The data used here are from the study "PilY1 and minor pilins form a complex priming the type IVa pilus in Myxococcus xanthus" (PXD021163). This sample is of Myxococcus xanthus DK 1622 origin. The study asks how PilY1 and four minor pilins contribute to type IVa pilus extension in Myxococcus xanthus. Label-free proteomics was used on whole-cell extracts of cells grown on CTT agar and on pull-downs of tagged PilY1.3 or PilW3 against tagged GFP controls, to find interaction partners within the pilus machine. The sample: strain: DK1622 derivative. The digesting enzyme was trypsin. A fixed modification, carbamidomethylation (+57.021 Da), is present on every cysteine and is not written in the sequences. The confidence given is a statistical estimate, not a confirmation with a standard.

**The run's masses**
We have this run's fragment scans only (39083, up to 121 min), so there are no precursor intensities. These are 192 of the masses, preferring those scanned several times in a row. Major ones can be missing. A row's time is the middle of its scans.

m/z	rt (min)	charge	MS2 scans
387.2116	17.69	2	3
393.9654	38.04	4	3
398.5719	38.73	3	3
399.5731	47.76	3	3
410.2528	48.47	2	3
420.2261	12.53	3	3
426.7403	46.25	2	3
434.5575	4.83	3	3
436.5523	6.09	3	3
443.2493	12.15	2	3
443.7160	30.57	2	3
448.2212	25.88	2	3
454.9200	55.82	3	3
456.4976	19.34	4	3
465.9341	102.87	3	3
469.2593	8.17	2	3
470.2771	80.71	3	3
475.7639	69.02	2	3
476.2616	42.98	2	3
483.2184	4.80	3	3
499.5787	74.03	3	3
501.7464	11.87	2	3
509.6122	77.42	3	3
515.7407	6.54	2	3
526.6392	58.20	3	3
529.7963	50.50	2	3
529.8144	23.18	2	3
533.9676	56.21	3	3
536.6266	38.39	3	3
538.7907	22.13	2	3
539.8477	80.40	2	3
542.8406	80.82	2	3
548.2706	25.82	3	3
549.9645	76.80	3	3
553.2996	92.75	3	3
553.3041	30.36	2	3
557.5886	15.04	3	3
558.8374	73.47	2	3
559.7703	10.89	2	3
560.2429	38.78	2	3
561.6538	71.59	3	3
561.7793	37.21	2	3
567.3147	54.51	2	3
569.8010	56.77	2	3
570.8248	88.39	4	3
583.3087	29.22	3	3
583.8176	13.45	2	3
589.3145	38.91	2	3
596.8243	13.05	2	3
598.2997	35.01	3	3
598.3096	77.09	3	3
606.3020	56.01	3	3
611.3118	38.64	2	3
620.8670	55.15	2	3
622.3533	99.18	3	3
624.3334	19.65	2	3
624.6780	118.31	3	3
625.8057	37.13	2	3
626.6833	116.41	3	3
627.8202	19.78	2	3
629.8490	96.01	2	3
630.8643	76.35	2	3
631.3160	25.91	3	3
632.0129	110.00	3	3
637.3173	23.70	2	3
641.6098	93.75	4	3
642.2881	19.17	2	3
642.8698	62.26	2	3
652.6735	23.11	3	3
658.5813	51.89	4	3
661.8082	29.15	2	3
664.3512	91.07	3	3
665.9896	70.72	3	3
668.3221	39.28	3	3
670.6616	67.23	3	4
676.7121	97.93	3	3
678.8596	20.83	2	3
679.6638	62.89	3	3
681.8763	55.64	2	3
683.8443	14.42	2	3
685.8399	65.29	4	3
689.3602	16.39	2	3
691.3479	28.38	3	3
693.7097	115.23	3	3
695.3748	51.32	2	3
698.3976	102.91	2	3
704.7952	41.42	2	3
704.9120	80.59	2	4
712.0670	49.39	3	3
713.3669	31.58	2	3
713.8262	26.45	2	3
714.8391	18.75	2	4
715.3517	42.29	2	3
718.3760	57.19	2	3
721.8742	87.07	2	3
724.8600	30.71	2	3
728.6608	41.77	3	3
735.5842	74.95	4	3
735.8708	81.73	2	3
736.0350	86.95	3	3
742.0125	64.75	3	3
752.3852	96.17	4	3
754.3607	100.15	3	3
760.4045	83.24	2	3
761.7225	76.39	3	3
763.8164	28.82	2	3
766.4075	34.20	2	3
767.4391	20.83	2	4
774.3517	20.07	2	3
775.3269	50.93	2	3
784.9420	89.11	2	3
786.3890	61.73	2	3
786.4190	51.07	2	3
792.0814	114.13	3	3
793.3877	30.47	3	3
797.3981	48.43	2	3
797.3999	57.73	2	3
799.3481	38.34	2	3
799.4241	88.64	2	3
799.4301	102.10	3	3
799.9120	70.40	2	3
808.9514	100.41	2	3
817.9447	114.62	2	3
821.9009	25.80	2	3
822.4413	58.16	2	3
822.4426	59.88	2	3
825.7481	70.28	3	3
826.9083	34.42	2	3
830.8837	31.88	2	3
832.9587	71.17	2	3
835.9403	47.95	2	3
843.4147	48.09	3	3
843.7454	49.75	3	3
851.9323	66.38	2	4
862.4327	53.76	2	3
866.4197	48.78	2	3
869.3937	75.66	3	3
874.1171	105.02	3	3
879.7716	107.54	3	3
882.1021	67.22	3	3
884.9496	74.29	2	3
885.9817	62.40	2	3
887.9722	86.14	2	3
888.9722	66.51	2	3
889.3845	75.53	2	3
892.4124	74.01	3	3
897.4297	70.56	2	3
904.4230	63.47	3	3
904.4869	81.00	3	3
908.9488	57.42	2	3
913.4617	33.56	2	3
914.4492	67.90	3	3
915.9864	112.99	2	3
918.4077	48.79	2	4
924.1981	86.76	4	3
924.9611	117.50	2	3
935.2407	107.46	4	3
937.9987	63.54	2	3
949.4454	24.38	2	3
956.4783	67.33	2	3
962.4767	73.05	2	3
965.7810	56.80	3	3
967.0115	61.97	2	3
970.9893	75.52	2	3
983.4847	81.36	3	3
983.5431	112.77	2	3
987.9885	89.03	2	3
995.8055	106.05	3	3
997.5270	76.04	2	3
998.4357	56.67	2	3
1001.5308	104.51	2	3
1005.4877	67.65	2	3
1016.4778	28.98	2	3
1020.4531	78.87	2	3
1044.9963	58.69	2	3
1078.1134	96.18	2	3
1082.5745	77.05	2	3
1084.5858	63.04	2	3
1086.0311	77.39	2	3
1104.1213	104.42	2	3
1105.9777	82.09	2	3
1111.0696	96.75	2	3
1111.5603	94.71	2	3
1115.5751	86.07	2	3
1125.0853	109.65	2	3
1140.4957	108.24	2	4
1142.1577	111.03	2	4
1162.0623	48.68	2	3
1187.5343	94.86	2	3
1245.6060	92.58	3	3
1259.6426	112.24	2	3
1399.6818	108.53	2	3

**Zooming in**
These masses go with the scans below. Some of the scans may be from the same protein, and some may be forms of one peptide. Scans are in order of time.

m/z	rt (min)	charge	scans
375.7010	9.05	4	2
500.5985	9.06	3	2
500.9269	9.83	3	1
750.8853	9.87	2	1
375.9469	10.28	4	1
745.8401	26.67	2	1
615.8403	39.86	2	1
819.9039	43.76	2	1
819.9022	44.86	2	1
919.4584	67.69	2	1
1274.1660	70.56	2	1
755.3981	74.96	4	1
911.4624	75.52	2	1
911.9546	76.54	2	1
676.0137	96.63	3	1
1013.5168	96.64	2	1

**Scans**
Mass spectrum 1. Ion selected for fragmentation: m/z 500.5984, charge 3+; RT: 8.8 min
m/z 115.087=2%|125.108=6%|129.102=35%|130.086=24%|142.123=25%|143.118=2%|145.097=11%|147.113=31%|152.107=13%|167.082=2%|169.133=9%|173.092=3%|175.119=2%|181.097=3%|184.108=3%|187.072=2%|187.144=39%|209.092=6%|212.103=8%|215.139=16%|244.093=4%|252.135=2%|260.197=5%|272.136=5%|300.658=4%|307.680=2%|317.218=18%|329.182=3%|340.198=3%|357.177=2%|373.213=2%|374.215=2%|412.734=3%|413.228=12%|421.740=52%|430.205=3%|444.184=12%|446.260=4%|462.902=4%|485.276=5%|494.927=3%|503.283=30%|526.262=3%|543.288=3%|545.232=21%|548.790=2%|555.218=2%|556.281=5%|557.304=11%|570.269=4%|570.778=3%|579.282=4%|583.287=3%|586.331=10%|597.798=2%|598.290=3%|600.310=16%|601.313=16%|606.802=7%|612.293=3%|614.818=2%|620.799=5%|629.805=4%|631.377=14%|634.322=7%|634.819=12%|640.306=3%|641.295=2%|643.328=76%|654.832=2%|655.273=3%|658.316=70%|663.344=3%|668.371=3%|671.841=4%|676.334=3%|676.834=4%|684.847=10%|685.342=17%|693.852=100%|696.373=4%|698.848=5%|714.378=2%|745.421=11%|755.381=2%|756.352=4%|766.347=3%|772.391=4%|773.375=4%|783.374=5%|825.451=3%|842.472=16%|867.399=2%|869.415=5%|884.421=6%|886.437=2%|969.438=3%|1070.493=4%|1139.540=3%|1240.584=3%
Best candidate: LTGDRDPNKGEGLK
Estimated confidence: 0.99
Protein: NAD dependent epimerase/dehydratase family (MXAN_0533, Q1DEX1)
Peak labels: 129.102 is y1-H2O+ | 130.086 is y1-NH3+ | 147.113 is y1+ | 184.108 is int. PN-CO | 187.072 is int. GE | 187.144 is a2+ | 212.103 is int. PN | 215.139 is b2+ | 244.093 is int. GEG | 260.197 is y2+ | 272.136 is int. DR | 307.680 is y6-NH3++ | 317.218 is y3+ | 340.198 is int. PNK | 357.177 is int. GEGL | 373.213 is y7++ | 412.734 is y8-H2O++ | 413.228 is y8-NH3++ | 421.740 is y8++ | 430.205 is int. TGDR | 444.184 is int. GDRD | 446.260 is y4+ | 462.902 is y13+++ | 485.276 is y5-H2O+ | 494.927 is prec-NH3+++ | 503.283 is y5+ | 526.262 is b5-NH3+ | 543.288 is b5+ | 548.790 is y10-NH3++ | 557.304 is y10++ | 583.287 is b11-H2O++ | 614.818 is y11++ | 620.799 is b12++ | 631.377 is y6+ | 634.322 is y12-H2O++ | 634.819 is y12-NH3++ | 640.306 is b6-H2O+ | 641.295 is b6-NH3+ | 643.328 is y12++ | 658.316 is b6+ | 684.847 is y13-H2O++ | 685.342 is y13-NH3++ | 693.852 is y13++ | 745.421 is y7+ | 825.451 is y8-NH3+ | 842.472 is y8+ | 869.415 is b8+ | 1240.584 is b12+

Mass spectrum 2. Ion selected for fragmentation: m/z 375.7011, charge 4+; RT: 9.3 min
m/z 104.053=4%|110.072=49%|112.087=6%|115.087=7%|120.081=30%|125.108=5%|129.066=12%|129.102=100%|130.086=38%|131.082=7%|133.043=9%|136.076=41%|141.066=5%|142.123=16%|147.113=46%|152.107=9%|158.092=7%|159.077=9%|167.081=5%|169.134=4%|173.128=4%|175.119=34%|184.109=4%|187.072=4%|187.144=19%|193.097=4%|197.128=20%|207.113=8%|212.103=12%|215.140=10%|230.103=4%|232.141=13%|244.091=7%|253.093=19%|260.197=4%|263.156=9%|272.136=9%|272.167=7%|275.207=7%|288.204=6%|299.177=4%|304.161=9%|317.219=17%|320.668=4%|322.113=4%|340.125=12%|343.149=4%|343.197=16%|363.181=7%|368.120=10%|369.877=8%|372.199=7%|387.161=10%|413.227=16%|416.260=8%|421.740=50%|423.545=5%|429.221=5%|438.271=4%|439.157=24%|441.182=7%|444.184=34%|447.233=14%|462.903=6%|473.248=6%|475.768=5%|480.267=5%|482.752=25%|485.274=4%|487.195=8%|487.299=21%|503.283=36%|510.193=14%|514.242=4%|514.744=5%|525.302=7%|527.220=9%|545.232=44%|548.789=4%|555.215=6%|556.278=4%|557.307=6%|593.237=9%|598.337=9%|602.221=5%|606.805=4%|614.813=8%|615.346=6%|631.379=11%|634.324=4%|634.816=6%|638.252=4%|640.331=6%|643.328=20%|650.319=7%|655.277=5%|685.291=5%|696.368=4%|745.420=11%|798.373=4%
The same neutral mass as scan 1, at another charge. The peaks in common include that scan's y5+, y6+, y7+, y8++, y10++, y11++, y12++ and y13+++.
Best candidate: LTGDRDPNKGEGLK
Estimated confidence: 0.99
Protein: NAD dependent epimerase/dehydratase family (MXAN_0533, Q1DEX1)
Peak labels: 112.087 is imm. R-NH3 | 129.102 is y1-H2O+ | 130.086 is y1-NH3+ | 147.113 is y1+ | 187.144 is a2+ | 197.128 is b2-H2O+ | 215.140 is b2+ | 244.091 is int. GEG | 260.197 is y2+ | 317.219 is y3+ | 387.161 is int. DRD | 413.227 is y8-NH3++ | 421.740 is y8++ | 429.221 is y12+++ | 444.184 is int. GDRD | 462.903 is y13+++ | 485.274 is y5-H2O+ | 503.283 is y5+ | 548.789 is y10-NH3++ | 557.307 is y10++ | 614.813 is y11++ | 631.379 is y6+ | 634.324 is y12-H2O++ | 634.816 is y12-NH3++ | 643.328 is y12++ | 745.420 is y7+
Likely co-fragmented peptide: HDSFDSYKK, 3+, precursor 376.18. Ions: 253.093 is b2+ | 275.207 is y2+ | 340.125 is b3+ | 438.271 is y3+ | 487.195 is b4+ | 525.302 is y4+ | 602.221 is b5+ | 640.331 is y5+

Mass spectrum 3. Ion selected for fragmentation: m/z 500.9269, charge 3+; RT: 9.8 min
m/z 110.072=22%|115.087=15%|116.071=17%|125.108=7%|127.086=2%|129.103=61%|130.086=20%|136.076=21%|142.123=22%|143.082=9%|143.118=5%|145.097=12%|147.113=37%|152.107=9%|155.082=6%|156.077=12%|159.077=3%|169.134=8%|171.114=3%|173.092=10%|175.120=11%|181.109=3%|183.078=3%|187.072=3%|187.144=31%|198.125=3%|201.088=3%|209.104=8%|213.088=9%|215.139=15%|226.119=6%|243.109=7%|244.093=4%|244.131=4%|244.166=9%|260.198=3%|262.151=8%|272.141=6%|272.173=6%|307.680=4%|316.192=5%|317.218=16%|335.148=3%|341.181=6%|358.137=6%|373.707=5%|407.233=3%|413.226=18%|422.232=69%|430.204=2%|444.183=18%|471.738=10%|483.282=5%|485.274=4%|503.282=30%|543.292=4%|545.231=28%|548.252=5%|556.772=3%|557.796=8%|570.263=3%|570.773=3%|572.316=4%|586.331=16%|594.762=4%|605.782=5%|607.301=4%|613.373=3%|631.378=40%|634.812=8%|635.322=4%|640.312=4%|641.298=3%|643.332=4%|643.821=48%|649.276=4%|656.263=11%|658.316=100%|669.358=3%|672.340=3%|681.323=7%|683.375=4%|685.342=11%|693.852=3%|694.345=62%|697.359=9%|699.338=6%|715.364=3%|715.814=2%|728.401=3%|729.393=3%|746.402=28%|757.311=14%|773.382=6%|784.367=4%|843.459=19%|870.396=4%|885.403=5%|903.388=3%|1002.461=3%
Relative to scan 2, this peptide measures about 0.98 Da heavier. Recurring here: scan 2's b2+, y1+, y2+, y3+, y5+ and y6+. Moved by the same mass, divided by the ion's charge: that scan's y7+ to 746.402, y8++ to 422.232, y10++ to 557.796, y12++ to 643.821.
Best candidate: LTGDRDPN(deam)KGEGLK
Estimated confidence: 0.99
Protein: NAD dependent epimerase/dehydratase family (MXAN_0533, Q1DEX1)
Peak labels: 129.103 is y1-H2O+ | 130.086 is y1-NH3+ | 143.118 is int. GL-CO | 147.113 is y1+ | 159.077 is int. TG | 171.114 is int. GL | 187.072 is int. GE | 187.144 is a2+ | 213.088 is int. DP | 215.139 is b2+ | 244.093 is int. GEG | 244.131 is int. N(deam)K | 244.166 is a3+ | 260.198 is y2+ | 307.680 is y6-NH3++ | 316.192 is y6++ | 317.218 is y3+ | 341.181 is int. PN(deam)K | 373.707 is y7++ | 413.226 is y8-H2O++ | 422.232 is y8++ | 430.204 is int. TGDR | 444.183 is int. GDRD | 485.274 is y5-H2O+ | 503.282 is y5+ | 543.292 is b5+ | 557.796 is y10++ | 613.373 is y6-H2O+ | 631.378 is y6+ | 634.812 is y12-H2O++ | 640.312 is b6-H2O+ | 643.821 is y12++ | 658.316 is b6+ | 685.342 is y13-H2O++ | 694.345 is y13++ | 728.401 is y7-H2O+ | 746.402 is y7+ | 843.459 is y8+ | 870.396 is b8+

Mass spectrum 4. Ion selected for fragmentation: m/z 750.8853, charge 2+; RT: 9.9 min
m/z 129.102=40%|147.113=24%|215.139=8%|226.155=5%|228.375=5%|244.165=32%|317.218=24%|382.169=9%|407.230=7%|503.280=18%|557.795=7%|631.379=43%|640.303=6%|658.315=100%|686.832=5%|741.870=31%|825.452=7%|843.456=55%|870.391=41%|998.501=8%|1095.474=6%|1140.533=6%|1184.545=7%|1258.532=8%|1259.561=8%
The same neutral mass as scan 3, at another charge and at about the same time. The peaks in common include that scan's b6+, b8+, y1+, y3+, y5+, y6+, y8+ and y10++.
Best candidate: LTGDRDPN(deam)KGEGLK
Estimated confidence: 0.99
Protein: NAD dependent epimerase/dehydratase family (MXAN_0533, Q1DEX1)
Peak labels: 129.102 is y1-H2O+ | 147.113 is y1+ | 215.139 is b2+ | 244.165 is a3+ | 317.218 is y3+ | 503.280 is y5+ | 557.795 is y10++ | 631.379 is y6+ | 640.303 is b6-H2O+ | 658.315 is b6+ | 825.452 is y8-H2O+ | 843.456 is y8+ | 870.391 is b8+ | 1184.545 is b11+

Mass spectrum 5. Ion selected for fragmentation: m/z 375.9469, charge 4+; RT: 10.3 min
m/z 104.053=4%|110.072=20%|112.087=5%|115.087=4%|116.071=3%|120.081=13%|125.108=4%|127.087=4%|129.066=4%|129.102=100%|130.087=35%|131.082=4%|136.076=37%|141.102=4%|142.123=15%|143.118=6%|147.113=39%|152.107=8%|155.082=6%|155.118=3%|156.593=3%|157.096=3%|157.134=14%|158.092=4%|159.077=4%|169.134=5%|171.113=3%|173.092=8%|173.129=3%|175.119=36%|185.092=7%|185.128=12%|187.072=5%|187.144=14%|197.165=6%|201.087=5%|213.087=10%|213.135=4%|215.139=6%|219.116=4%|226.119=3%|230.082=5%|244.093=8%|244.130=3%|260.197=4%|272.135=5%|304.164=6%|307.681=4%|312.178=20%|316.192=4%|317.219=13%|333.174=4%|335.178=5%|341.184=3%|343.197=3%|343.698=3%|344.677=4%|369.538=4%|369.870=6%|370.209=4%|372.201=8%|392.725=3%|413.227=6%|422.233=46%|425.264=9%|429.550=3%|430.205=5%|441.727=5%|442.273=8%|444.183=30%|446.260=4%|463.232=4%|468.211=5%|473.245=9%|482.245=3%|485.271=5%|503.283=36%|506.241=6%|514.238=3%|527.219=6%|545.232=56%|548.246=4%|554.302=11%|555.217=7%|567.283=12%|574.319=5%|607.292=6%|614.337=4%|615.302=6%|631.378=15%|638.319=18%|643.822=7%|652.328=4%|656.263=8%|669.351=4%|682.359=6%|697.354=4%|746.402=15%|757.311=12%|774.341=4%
Same neutral mass as scan 3, in a different charge state and at about the same time. The peaks in common include that scan's y2+, y3+, y5+, y6+, y6++, y7+, y8++ and y12++.
Best candidate: LTGDRDPN(deam)KGEGLK
Estimated confidence: 0.99
Protein: NAD dependent epimerase/dehydratase family (MXAN_0533, Q1DEX1)
Peak labels: 112.087 is imm. R-NH3 | 129.102 is y1-H2O+ | 130.087 is y1-NH3+ | 147.113 is y1+ | 187.144 is a2+ | 215.139 is b2+ | 244.093 is int. GEG | 260.197 is y2+ | 307.681 is y6-NH3++ | 316.192 is y6++ | 317.219 is y3+ | 341.184 is int. PN(deam)K | 372.201 is y10+++ | 413.227 is y8-H2O++ | 422.233 is y8++ | 429.550 is y12+++ | 430.205 is int. TGDR | 444.183 is int. GDRD | 446.260 is y4+ | 463.232 is y13+++ | 485.271 is y5-H2O+ | 503.283 is y5+ | 631.378 is y6+ | 643.822 is y12++ | 746.402 is y7+

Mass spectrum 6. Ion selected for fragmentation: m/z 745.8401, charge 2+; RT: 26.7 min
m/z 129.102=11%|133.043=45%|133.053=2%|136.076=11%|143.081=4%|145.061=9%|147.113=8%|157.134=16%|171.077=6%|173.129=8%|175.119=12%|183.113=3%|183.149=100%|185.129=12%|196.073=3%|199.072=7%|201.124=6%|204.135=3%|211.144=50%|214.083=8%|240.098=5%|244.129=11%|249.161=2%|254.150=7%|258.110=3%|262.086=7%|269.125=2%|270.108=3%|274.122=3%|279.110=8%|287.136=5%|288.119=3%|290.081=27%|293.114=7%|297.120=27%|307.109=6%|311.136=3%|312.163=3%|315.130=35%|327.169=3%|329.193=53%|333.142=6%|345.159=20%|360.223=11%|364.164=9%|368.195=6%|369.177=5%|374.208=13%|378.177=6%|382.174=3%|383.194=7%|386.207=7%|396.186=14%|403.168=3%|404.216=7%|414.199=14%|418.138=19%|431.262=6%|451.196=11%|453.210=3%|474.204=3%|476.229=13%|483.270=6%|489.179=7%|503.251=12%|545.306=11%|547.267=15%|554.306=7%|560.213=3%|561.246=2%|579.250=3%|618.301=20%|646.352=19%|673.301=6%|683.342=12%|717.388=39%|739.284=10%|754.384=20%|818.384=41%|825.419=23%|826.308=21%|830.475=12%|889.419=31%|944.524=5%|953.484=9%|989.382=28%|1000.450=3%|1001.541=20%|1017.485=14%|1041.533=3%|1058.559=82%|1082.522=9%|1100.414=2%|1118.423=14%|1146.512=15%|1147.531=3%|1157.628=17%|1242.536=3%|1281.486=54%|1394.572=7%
Best candidate: ALCEQAAEAAM(ox)PGR
Estimated confidence: 0.99
Protein: NAD dependent epimerase/dehydratase family (MXAN_0533, Q1DEX1)
Peak labels: 133.043 is imm. C(cam) | 157.134 is a2+ | 175.119 is y1+ | 185.129 is b2+ | 312.163 is y3-NH3+ | 329.193 is y3+ | 345.159 is b3+ | 403.168 is int. LCE | 418.138 is int. CEQ | 474.204 is b4+ | 476.229 is y4+ | 483.270 is y5-CH4SO+ | 489.179 is int. CEQA | 547.267 is y5+ | 554.306 is y6-CH4SO+ | 618.301 is y6+ | 673.301 is b6+ | 754.384 is y8-CH4SO+ | 818.384 is y8+ | 825.419 is y9-CH4SO+ | 889.419 is y9+ | 953.484 is y10-CH4SO+ | 1000.450 is y10-NH3+ | 1017.485 is y10+ | 1082.522 is y11-CH4SO+ | 1146.512 is y11+
Likely co-fragmented peptide: GSSTVGGNIATNAGGVK, 2+, precursor 745.38. Ions: 145.061 is b2+ | 147.113 is y1+ | 333.142 is b4+ | 360.223 is y4+ | 431.262 is y5+ | 545.306 is y6+ | 646.352 is y7+ | 717.388 is y8+ | 830.475 is y9+ | 1001.541 is y11+ | 1058.559 is y12+ | 1157.628 is y13+

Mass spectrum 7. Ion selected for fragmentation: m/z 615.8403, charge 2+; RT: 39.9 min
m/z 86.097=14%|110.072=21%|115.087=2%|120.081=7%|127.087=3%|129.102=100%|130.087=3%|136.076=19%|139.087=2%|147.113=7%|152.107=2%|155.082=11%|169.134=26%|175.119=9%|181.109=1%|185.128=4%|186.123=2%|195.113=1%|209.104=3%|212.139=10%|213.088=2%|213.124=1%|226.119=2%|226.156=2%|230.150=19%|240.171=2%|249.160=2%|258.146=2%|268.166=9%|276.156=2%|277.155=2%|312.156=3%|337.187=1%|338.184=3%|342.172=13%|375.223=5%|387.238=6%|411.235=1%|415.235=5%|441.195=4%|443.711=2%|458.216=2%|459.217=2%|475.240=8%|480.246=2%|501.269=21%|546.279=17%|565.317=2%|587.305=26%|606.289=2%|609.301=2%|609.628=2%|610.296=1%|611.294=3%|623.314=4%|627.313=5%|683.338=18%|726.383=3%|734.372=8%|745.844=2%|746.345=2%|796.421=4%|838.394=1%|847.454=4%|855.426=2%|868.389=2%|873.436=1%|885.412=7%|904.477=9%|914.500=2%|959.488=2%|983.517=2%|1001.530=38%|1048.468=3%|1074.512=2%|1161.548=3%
Best candidate: TKPGLFPDVEK
Estimated confidence: 0.99
Protein: NAD dependent epimerase/dehydratase family (MXAN_0533, Q1DEX1)
Peak labels: 86.097 is imm. L/I | 120.081 is imm. F | 129.102 is y1-H2O+ | 130.087 is y1-NH3+ | 147.113 is y1+ | 212.139 is b2-H2O+ | 213.124 is b2-NH3+ | 230.150 is b2+ | 249.160 is b5++ | 258.146 is y2-H2O+ | 268.166 is int. PGL | 276.156 is y2+ | 312.156 is int. PDV | 375.223 is y3+ | 415.235 is int. PGLF | 441.195 is int. PDVE | 501.269 is y9++ | 565.317 is y10++ | 587.305 is y5+ | 627.313 is int. PGLFPD | 734.372 is y6+ | 847.454 is y7+ | 904.477 is y8+ | 983.517 is y9-H2O+ | 1001.530 is y9+

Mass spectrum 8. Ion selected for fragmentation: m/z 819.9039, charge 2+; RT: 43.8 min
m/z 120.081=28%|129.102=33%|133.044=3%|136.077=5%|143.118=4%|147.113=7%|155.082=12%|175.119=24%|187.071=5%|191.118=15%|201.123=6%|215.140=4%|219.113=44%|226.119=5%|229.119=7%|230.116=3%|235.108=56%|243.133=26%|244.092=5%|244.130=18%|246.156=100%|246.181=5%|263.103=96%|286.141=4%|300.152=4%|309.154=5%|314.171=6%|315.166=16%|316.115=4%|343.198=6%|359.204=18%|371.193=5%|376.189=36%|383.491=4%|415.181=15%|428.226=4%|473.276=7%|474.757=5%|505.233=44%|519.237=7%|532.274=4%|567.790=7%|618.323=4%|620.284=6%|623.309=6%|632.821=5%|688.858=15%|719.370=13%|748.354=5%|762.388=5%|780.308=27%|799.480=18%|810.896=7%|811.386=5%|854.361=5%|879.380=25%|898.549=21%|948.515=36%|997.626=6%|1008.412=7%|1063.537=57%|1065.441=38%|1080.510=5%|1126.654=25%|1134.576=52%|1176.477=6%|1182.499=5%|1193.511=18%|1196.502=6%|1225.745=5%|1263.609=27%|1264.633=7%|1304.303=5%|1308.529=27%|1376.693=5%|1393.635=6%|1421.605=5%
Best candidate: DFLEAN(deam)KTTLGSDAR
Estimated confidence: 0.99
Protein: NAD dependent epimerase/dehydratase family (MXAN_0533, Q1DEX1)
Peak labels: 120.081 is imm. F | 175.119 is y1+ | 187.071 is int. AN(deam) | 215.140 is int. TL | 235.108 is a2+ | 243.133 is int. LE | 244.130 is int. N(deam)K | 246.156 is y2+ | 263.103 is b2+ | 314.171 is int. LEA | 315.166 is int. AN(deam)K | 316.115 is int. EAN(deam) | 376.189 is b3+ | 474.757 is y9++ | 505.233 is b4+ | 532.274 is y10++ | 567.790 is b10++ | 618.323 is y6+ | 623.309 is y12-H2O++ | 688.858 is y13++ | 719.370 is y7+ | 762.388 is y14++ | 810.896 is prec-H2O++ | 811.386 is prec-NH3++ | 948.515 is y9+ | 1063.537 is y10+ | 1134.576 is b10+ | 1263.609 is y12+ | 1376.693 is y13+ | 1393.635 is b13+

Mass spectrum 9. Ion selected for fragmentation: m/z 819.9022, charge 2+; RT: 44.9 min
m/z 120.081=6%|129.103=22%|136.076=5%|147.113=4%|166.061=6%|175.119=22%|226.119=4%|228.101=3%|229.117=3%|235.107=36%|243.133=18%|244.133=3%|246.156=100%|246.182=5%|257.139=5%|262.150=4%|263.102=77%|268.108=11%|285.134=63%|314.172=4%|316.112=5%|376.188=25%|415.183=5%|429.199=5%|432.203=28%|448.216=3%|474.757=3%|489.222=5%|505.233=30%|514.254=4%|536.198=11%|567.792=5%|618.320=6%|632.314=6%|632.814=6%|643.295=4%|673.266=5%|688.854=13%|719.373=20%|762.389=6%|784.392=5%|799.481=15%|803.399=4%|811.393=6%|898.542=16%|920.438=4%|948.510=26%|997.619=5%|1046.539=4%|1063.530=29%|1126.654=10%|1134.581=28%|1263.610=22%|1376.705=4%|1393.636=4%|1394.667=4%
Same precursor as scan 8. Shared peaks include that scan's y7+, y9+, y9++, y10+, y12+, y13+, y13++ and y14++.
Best candidate: DFLEAN(deam)KTTLGSDAR
Estimated confidence: 0.99
Protein: NAD dependent epimerase/dehydratase family (MXAN_0533, Q1DEX1)
Peak labels: 120.081 is imm. F | 175.119 is y1+ | 235.107 is a2+ | 243.133 is int. LE | 246.156 is y2+ | 263.102 is b2+ | 314.172 is int. LEA | 316.112 is int. EAN(deam) | 376.188 is b3+ | 429.199 is int. LEAN(deam) | 448.216 is y4+ | 474.757 is y9++ | 505.233 is b4+ | 567.792 is b10++ | 618.320 is y6+ | 632.314 is y12++ | 632.814 is y12++ isotope | 688.854 is y13++ | 719.373 is y7+ | 762.389 is y14++ | 803.399 is y8-NH3+ | 811.393 is prec-NH3++ | 920.438 is b8+ | 948.510 is y9+ | 1063.530 is y10+ | 1134.581 is b10+ | 1263.610 is y12+ | 1376.705 is y13+ | 1393.636 is b13+

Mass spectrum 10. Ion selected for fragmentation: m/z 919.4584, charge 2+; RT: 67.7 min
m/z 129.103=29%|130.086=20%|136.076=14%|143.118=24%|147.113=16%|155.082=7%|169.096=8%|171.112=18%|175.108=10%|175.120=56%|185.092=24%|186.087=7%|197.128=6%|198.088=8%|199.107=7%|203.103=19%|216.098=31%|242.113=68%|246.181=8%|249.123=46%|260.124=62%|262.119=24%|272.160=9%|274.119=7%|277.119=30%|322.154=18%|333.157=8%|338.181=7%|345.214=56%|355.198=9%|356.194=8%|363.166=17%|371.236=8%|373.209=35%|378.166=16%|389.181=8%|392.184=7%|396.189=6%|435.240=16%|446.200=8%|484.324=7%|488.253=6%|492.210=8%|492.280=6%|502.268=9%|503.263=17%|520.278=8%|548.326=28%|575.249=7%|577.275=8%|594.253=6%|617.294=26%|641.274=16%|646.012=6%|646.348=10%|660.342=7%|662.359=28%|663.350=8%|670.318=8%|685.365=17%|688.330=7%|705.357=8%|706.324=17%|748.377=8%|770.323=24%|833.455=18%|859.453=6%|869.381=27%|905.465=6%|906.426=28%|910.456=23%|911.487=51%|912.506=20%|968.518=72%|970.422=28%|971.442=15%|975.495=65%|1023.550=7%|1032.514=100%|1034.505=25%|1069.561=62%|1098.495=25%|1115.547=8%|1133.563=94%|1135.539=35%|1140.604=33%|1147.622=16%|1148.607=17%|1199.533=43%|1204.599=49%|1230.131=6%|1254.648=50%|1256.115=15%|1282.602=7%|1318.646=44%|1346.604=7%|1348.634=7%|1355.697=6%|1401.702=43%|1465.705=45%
Best candidate: TTGIFNATGPSQDLLM(ox)R
Estimated confidence: 0.99
Protein: NAD dependent epimerase/dehydratase family (MXAN_0533, Q1DEX1)
Peak labels: 175.108 is a2+ | 175.120 is y1+ | 185.092 is b2-H2O+ | 203.103 is b2+ | 242.113 is b3-H2O+ | 260.124 is b3+ | 272.160 is int. TGI | 322.154 is y2+ | 333.157 is int. FNA | 345.214 is a4+ | 355.198 is b4-H2O+ | 373.209 is b4+ | 435.240 is y3+ | 484.324 is y4-CH4SO+ | 488.253 is y8++ | 492.280 is a5+ | 502.268 is b5-H2O+ | 520.278 is b5+ | 548.326 is y4+ | 617.294 is b6-NH3+ | 663.350 is y5+ | 688.330 is b7-NH3+ | 705.357 is b7+ | 910.456 is prec-H2O++ | 968.518 is y9-CH4SO+ | 975.495 is y8+ | 1032.514 is y9+ | 1069.561 is y10-CH4SO+ | 1115.547 is y10-H2O+ | 1133.563 is y10+ | 1140.604 is y11-CH4SO+ | 1204.599 is y11+ | 1254.648 is y12-CH4SO+ | 1318.646 is y12+ | 1465.705 is y13+

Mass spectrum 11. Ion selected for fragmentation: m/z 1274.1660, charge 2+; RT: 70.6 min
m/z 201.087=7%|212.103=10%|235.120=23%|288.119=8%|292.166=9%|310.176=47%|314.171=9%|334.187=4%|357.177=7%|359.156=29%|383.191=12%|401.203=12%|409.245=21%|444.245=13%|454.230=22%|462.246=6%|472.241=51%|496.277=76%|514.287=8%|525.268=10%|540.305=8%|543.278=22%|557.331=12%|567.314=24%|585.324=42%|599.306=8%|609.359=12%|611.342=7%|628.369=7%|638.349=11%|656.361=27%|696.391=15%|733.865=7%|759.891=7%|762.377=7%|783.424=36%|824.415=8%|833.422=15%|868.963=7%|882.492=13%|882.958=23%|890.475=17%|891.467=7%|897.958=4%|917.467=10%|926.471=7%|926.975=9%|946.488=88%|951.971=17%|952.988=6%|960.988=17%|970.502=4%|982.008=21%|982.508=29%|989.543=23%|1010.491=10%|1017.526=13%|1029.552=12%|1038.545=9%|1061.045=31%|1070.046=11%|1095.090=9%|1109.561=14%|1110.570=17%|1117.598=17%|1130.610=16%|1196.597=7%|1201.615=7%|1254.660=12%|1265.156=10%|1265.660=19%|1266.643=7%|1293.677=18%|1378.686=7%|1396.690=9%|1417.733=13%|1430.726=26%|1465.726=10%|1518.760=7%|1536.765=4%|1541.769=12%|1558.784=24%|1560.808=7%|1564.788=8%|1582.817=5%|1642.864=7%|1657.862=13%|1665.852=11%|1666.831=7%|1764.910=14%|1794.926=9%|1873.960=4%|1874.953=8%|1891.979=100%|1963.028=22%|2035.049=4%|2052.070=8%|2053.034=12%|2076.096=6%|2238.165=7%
Best candidate: ASAELLAPHVQHYTFVSSISVYK
Estimated confidence: 0.99
Protein: NAD dependent epimerase/dehydratase family (MXAN_0533, Q1DEX1)
Peak labels: 201.087 is int. AE | 212.103 is b3-H2O+ | 235.120 is int. PH | 288.119 is int. SAE | 292.166 is y2-H2O+ | 310.176 is y2+ | 314.171 is int. AEL | 334.187 is int. PHV | 359.156 is b4+ | 401.203 is int. SAEL | 409.245 is y3+ | 444.245 is a5+ | 454.230 is b5-H2O+ | 462.246 is int. PHVQ | 472.241 is b5+ | 496.277 is y4+ | 557.331 is a6+ | 567.314 is b6-H2O+ | 585.324 is b6+ | 599.306 is int. PHVQH | 609.359 is y5+ | 628.369 is a7+ | 638.349 is b7-H2O+ | 656.361 is b7+ | 696.391 is y6+ | 759.891 is b14++ | 783.424 is y7+ | 824.415 is b15-H2O++ | 833.422 is b15++ | 882.492 is y8+ | 882.958 is b16++ | 890.475 is b9+ | 897.958 is y15++ | 917.467 is b17-H2O++ | 926.471 is b17++ | 926.975 is b17++ isotope | 946.488 is y16++ | 960.988 is b18-H2O++ | 982.008 is y17++ | 982.508 is y17++ isotope | 989.543 is b10+ | 1017.526 is b19-H2O++ | 1029.552 is y9+ | 1038.545 is y18++ | 1061.045 is b20-H2O++ | 1070.046 is b20++ | 1095.090 is y19++ | 1110.570 is b21-H2O++ | 1117.598 is b11+ | 1130.610 is y10+ | 1254.660 is b12+ | 1265.156 is prec-H2O++ | 1265.660 is prec-NH3++ | 1293.677 is y11+ | 1417.733 is b13+ | 1430.726 is y12+ | 1518.760 is b14+ | 1541.769 is y13-NH3+ | 1558.784 is y13+ | 1657.862 is y14+ | 1665.852 is b15+ | 1764.910 is b16+ | 1794.926 is y15+ | 1873.960 is y16-H2O+ | 1874.953 is y16-NH3+ | 1891.979 is y16+ | 1963.028 is y17+ | 2035.049 is b19-NH3+ | 2052.070 is b19+ | 2076.096 is y18+ | 2238.165 is b21+

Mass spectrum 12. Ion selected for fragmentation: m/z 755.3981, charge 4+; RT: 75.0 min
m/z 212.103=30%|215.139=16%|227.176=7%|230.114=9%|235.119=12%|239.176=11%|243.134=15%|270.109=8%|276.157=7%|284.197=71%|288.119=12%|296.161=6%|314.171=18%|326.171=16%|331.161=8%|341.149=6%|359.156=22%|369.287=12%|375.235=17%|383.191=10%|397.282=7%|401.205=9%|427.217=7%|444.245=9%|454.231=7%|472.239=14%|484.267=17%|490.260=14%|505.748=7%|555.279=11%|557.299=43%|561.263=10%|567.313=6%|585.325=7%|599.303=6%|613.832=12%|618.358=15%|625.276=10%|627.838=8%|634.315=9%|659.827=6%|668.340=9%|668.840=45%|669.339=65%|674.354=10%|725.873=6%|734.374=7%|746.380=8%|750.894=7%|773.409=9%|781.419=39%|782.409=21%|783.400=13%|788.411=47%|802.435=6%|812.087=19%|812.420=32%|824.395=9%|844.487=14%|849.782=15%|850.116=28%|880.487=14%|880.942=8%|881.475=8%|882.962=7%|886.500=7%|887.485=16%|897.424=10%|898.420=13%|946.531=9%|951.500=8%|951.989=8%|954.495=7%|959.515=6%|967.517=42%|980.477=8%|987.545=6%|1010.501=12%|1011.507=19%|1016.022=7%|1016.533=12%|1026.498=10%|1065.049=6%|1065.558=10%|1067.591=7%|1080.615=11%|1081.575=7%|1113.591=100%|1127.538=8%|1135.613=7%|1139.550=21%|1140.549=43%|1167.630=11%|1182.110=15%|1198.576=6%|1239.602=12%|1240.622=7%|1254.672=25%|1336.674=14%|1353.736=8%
Relative to scan 11, the neutral mass is about 471.25 Da heavier. The peaks in common include scan 11's b4+, b5+, b6+, b12+ and b16++. Moved by the same mass: scan 11's y2+ to 781.419 (y6+ here), y3+ to 880.487 (y7+ here), y4+ to 967.517 (y8+ here), y5+ to 1080.615 (y9+ here), y6+ to 1167.630 (y10+ here).
Best candidate: ASAELLAPHVQHYTFVSSISVYKDLSR
Estimated confidence: 0.99
Protein: NAD dependent epimerase/dehydratase family (MXAN_0533, Q1DEX1)
Peak labels: 212.103 is b3-H2O+ | 230.114 is b3+ | 270.109 is int. SAE-H2O | 288.119 is int. SAE | 296.161 is int. AEL-H2O | 314.171 is int. AEL | 331.161 is a4+ | 341.149 is b4-H2O+ | 359.156 is b4+ | 375.235 is y3+ | 401.205 is int. SAEL | 444.245 is a5+ | 454.231 is b5-H2O+ | 472.239 is b5+ | 484.267 is y8++ | 490.260 is y4+ | 567.313 is b6-H2O+ | 585.325 is b6+ | 599.303 is int. PHVQH | 618.358 is y5+ | 627.838 is b12++ | 750.894 is y13++ | 781.419 is y6+ | 788.411 is y20+++ | 812.087 is y21+++ | 812.420 is y21+++ isotope | 849.782 is y22+++ | 850.116 is y22+++ isotope | 880.487 is y7+ | 882.962 is b16++ | 887.485 is y23+++ | 951.500 is y16++ | 967.517 is y8+ | 1065.049 is y18++ | 1065.558 is y18++ isotope | 1080.615 is y9+ | 1167.630 is y10+ | 1182.110 is y20++ | 1254.672 is b12+ | 1353.736 is y12+
Likely co-fragmented peptide: IAVIPGDGIGIEVTR, 2+, precursor 755.44. Ions: 284.197 is b3+ | 397.282 is b4+ | 844.487 is y8+ | 959.515 is y9+ | 1016.533 is y10+ | 1113.591 is y11+

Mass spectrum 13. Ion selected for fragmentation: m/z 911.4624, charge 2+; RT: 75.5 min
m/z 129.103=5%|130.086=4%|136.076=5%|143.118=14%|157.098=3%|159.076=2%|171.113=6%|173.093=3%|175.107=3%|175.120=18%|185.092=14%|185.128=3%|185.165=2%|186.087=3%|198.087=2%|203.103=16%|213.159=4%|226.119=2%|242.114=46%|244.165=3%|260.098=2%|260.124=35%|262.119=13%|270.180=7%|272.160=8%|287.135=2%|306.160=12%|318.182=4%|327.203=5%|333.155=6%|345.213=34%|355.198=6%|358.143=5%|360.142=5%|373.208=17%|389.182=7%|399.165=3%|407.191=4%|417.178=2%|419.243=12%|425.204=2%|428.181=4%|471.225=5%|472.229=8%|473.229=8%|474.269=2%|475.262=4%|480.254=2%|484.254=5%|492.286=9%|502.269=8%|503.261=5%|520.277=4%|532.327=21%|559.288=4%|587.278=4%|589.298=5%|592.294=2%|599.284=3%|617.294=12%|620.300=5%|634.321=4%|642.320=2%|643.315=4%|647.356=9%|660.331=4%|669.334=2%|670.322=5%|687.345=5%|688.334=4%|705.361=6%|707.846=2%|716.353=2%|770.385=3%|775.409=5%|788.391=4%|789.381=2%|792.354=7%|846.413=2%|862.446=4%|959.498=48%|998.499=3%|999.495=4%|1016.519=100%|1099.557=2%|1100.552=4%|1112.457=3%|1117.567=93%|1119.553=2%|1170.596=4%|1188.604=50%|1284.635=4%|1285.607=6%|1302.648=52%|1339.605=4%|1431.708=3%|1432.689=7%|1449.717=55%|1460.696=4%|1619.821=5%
Compared with scan 10, the neutral mass is about 15.99 Da lighter. The peaks in common include scan 10's b2+, b3+, b4+, b5+, b7+ and y1+. Moved by the same mass: scan 10's y2+ to 306.160, y3+ to 419.243, y4+ to 532.327, y5+ to 647.356, y8+ to 959.498.
Best candidate: TTGIFNATGPSQDLLMR
Estimated confidence: 0.99
Protein: NAD dependent epimerase/dehydratase family (MXAN_0533, Q1DEX1)
Peak labels: 143.118 is int. GI-CO | 159.076 is int. TG | 171.113 is int. GI | 173.093 is int. AT | 175.107 is a2+ | 175.120 is y1+ | 185.092 is b2-H2O+ | 186.087 is int. NA | 203.103 is b2+ | 242.114 is b3-H2O+ | 260.124 is b3+ | 262.119 is int. FN | 272.160 is int. TGI | 287.135 is int. NAT | 306.160 is y2+ | 318.182 is int. GIF | 333.155 is int. FNA | 345.213 is a4+ | 355.198 is b4-H2O+ | 373.208 is b4+ | 419.243 is y3+ | 428.181 is int. PSQD | 480.254 is y8++ | 502.269 is b5-H2O+ | 520.277 is b5+ | 532.327 is y4+ | 559.288 is y10++ | 617.294 is b6-NH3+ | 634.321 is b6+ | 643.315 is y12-NH3++ | 647.356 is y5+ | 687.345 is b7-H2O+ | 688.334 is b7-NH3+ | 705.361 is b7+ | 716.353 is y13-H2O++ | 775.409 is y6+ | 788.391 is b8-H2O+ | 789.381 is b8-NH3+ | 862.446 is y7+ | 959.498 is y8+ | 999.495 is y9-NH3+ | 1016.519 is y9+ | 1099.557 is y10-H2O+ | 1117.567 is y10+ | 1170.596 is y11-H2O+ | 1188.604 is y11+ | 1284.635 is y12-H2O+ | 1302.648 is y12+ | 1431.708 is y13-H2O+ | 1432.689 is y13-NH3+ | 1449.717 is y13+ | 1619.821 is y15+

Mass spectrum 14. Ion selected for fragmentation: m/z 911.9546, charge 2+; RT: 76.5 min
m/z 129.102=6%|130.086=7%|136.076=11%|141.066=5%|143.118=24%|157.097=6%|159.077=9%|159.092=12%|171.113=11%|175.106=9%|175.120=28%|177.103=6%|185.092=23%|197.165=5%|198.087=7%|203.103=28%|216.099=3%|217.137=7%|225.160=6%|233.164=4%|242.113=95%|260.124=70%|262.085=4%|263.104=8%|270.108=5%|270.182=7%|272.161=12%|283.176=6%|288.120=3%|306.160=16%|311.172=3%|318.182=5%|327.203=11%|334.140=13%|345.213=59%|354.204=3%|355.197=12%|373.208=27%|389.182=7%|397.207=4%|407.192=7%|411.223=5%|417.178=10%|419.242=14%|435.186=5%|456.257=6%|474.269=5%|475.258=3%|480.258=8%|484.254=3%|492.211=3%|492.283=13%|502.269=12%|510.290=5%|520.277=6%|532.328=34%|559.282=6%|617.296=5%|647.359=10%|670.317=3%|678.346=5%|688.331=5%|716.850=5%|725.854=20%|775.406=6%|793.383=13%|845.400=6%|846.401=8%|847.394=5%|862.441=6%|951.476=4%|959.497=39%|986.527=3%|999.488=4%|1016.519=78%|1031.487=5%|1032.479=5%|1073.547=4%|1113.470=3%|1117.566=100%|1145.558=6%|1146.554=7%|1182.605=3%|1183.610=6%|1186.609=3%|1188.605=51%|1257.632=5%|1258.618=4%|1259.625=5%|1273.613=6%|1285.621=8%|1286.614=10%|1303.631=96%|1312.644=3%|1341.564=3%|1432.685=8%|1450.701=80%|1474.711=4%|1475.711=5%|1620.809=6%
Compared with scan 13, this peptide measures about 0.98 Da heavier. The peaks in common include that scan's y6+, y7+, y8+, y8++, y9+, y10+, y10++ and y11+. Moved by the same mass: that scan's y12+ to 1303.631, y13+ to 1450.701, y15+ to 1620.809.
Best candidate: TTGIFN(deam)ATGPSQDLLMR
Estimated confidence: 0.99
Protein: NAD dependent epimerase/dehydratase family (MXAN_0533, Q1DEX1)
Peak labels: 141.066 is int. TG-H2O | 143.118 is int. GI-CO | 159.077 is int. TG | 171.113 is int. GI | 175.106 is a2+ | 175.120 is y1+ | 185.092 is b2-H2O+ | 198.087 is int. SQ-H2O | 203.103 is b2+ | 216.099 is int. SQ | 242.113 is b3-H2O+ | 260.124 is b3+ | 263.104 is int. FN(deam) | 270.108 is int. N(deam)AT-H2O | 272.161 is int. TGI | 288.120 is int. N(deam)AT | 306.160 is y2+ | 318.182 is int. GIF | 334.140 is int. FN(deam)A | 345.213 is a4+ | 355.197 is b4-H2O+ | 373.208 is b4+ | 419.242 is y3+ | 435.186 is int. FN(deam)AT | 480.258 is y8++ | 492.283 is a5+ | 502.269 is b5-H2O+ | 520.277 is b5+ | 532.328 is y4+ | 559.282 is y10++ | 617.296 is b6-H2O+ | 647.359 is y5+ | 688.331 is b7-H2O+ | 716.850 is y13-H2O++ | 725.854 is y13++ | 775.406 is y6+ | 846.401 is b9-H2O+ | 862.441 is y7+ | 959.497 is y8+ | 999.488 is y9-NH3+ | 1016.519 is y9+ | 1117.566 is y10+ | 1188.605 is y11+ | 1285.621 is y12-H2O+ | 1286.614 is y12-NH3+ | 1303.631 is y12+ | 1432.685 is y13-H2O+ | 1450.701 is y13+ | 1620.809 is y15+

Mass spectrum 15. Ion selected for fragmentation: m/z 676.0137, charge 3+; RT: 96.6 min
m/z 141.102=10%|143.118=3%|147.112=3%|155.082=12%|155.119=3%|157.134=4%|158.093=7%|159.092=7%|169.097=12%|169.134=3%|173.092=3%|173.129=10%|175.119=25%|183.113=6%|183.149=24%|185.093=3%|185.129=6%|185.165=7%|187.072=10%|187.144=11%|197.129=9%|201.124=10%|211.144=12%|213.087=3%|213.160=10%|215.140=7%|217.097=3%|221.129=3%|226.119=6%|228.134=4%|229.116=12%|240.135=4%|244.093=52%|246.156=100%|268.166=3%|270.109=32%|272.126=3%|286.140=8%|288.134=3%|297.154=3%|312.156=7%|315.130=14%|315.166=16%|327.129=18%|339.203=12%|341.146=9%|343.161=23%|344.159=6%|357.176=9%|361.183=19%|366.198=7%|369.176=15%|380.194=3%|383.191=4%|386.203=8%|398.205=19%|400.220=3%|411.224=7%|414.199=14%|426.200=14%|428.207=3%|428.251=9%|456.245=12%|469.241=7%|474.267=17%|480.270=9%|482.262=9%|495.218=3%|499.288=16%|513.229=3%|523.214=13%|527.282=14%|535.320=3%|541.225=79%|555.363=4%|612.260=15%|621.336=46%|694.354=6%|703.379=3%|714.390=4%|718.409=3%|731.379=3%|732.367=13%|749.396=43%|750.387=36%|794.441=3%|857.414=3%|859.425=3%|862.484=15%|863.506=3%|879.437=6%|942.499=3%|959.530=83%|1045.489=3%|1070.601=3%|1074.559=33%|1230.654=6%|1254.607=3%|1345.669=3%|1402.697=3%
Best candidate: GGEVLAPGDGVDPLQFIDAR
Estimated confidence: 0.99
Protein: NAD dependent epimerase/dehydratase family (MXAN_0533, Q1DEX1)
Peak labels: 141.102 is int. AP-CO | 155.082 is int. PG | 157.134 is int. LA-CO | 158.093 is y1-NH3+ | 169.097 is int. AP | 175.119 is y1+ | 183.149 is int. PL-CO | 185.093 is int. DP-CO | 185.129 is int. LA | 185.165 is int. VL-CO | 187.072 is int. GE | 201.124 is int. EV-CO | 211.144 is int. PL | 213.087 is int. DP | 213.160 is int. VL | 226.119 is int. APG | 229.116 is int. EV | 244.093 is b3+ | 246.156 is y2+ | 270.109 is int. PGD | 272.126 is int. DGV | 286.140 is int. GEV | 312.156 is int. VDP | 315.166 is a4+ | 327.129 is int. PGDG | 339.203 is int. PLQ | 341.146 is int. APGD | 343.161 is b4+ | 344.159 is y3-NH3+ | 361.183 is y3+ | 366.198 is y6-H2O++ | 369.176 is int. GVDP | 426.200 is int. PGDGV | 428.251 is a5+ | 456.245 is b5+ | 474.267 is y4+ | 480.270 is y8++ | 499.288 is a6+ | 527.282 is b6+ | 541.225 is int. PGDGVD | 621.336 is y5+ | 731.379 is y6-H2O+ | 732.367 is y6-NH3+ | 749.396 is y6+ | 862.484 is y7+ | 942.499 is y8-NH3+ | 959.530 is y8+ | 1074.559 is y9+ | 1230.654 is y11+ | 1345.669 is y12+ | 1402.697 is y13+

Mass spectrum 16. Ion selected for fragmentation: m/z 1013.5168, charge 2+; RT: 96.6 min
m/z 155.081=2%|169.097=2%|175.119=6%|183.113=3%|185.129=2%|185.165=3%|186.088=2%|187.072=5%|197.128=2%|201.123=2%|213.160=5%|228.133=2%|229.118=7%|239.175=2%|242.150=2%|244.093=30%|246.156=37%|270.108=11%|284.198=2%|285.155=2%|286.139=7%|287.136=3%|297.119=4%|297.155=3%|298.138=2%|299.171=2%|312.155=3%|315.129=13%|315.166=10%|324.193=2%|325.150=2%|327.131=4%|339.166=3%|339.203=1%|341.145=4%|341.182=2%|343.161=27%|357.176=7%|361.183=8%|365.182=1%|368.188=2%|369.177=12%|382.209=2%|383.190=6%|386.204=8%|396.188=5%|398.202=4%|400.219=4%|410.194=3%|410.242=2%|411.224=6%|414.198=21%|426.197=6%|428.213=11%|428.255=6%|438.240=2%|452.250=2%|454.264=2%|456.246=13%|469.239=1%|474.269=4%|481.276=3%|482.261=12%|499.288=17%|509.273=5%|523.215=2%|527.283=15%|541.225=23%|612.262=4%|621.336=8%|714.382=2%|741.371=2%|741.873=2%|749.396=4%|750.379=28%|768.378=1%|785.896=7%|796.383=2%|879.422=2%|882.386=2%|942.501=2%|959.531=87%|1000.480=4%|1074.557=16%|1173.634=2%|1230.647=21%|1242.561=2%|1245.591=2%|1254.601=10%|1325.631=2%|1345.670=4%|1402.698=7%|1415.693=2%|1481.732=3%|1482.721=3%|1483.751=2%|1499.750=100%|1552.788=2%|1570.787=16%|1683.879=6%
The same neutral mass as scan 15, in a different charge state and at about the same time. Shared peaks include scan 15's y4+, y5+, y6+, y8+, y9+, y11+, y12+ and y13+.
Best candidate: GGEVLAPGDGVDPLQFIDAR
Estimated confidence: 0.99
Protein: NAD dependent epimerase/dehydratase family (MXAN_0533, Q1DEX1)
Peak labels: 155.081 is int. PG | 169.097 is int. AP | 175.119 is y1+ | 185.129 is int. LA | 185.165 is int. VL-CO | 187.072 is int. GE | 201.123 is int. EV-CO | 213.160 is int. VL | 229.118 is int. EV | 242.150 is int. LQ | 244.093 is b3+ | 246.156 is y2+ | 270.108 is int. PGD | 284.198 is int. VLA | 286.139 is int. GEV | 312.155 is int. VDP | 315.166 is a4+ | 325.150 is b4-H2O+ | 327.131 is int. PGDG | 339.203 is int. PLQ | 341.145 is int. APGD | 343.161 is b4+ | 361.183 is y3+ | 369.177 is int. GVDP | 426.197 is int. PGDGV | 438.240 is b5-H2O+ | 456.246 is b5+ | 474.269 is y4+ | 499.288 is a6+ | 509.273 is b6-H2O+ | 527.283 is b6+ | 541.225 is int. PGDGVD | 621.336 is y5+ | 714.382 is int. PLQFID | 741.371 is y14-H2O++ | 741.873 is y14-H2O++ isotope | 749.396 is y6+ | 750.379 is y14++ | 785.896 is y15++ | 796.383 is b9+ | 942.501 is y8-NH3+ | 959.531 is y8+ | 1074.557 is y9+ | 1173.634 is y10+ | 1230.647 is y11+ | 1345.670 is y12+ | 1402.698 is y13+ | 1481.732 is y14-H2O+ | 1482.721 is y14-NH3+ | 1499.750 is y14+ | 1570.787 is y15+ | 1683.879 is y16+

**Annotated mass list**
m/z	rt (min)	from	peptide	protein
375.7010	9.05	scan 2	LTGDRDPNKGEGLK	NAD dependent epimerase/dehydratase family (Q1DEX1)
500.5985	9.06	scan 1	LTGDRDPNKGEGLK	NAD dependent epimerase/dehydratase family (Q1DEX1)
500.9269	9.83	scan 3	LTGDRDPN(deam)KGEGLK	NAD dependent epimerase/dehydratase family (Q1DEX1)
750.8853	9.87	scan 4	LTGDRDPN(deam)KGEGLK	NAD dependent epimerase/dehydratase family (Q1DEX1)
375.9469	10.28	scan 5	LTGDRDPN(deam)KGEGLK	NAD dependent epimerase/dehydratase family (Q1DEX1)
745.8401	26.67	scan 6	ALCEQAAEAAM(ox)PGR	NAD dependent epimerase/dehydratase family (Q1DEX1)
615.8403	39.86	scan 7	TKPGLFPDVEK	NAD dependent epimerase/dehydratase family (Q1DEX1)
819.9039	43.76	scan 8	DFLEAN(deam)KTTLGSDAR	NAD dependent epimerase/dehydratase family (Q1DEX1)
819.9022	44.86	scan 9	DFLEAN(deam)KTTLGSDAR	NAD dependent epimerase/dehydratase family (Q1DEX1)
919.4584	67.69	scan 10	TTGIFNATGPSQDLLM(ox)R	NAD dependent epimerase/dehydratase family (Q1DEX1)
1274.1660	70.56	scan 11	ASAELLAPHVQHYTFVSSISVYK	NAD dependent epimerase/dehydratase family (Q1DEX1)
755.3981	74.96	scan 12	ASAELLAPHVQHYTFVSSISVYKDLSR	NAD dependent epimerase/dehydratase family (Q1DEX1)
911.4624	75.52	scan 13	TTGIFNATGPSQDLLMR	NAD dependent epimerase/dehydratase family (Q1DEX1)
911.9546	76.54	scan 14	TTGIFN(deam)ATGPSQDLLMR	NAD dependent epimerase/dehydratase family (Q1DEX1)
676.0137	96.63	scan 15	GGEVLAPGDGVDPLQFIDAR	NAD dependent epimerase/dehydratase family (Q1DEX1)
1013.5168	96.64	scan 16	GGEVLAPGDGVDPLQFIDAR	NAD dependent epimerase/dehydratase family (Q1DEX1)

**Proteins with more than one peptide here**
- Scans 1, 2, 3, 4, 5, 6, 7, 8, 9, 10, 11, 12, 13, 14, 15 and 16: 8 peptides of NAD dependent epimerase/dehydratase family (MXAN_0533, Q1DEX1). These scans cover residues 84-108, 131-157, 186-199, 228-247 and 261-292 of its 391 residues.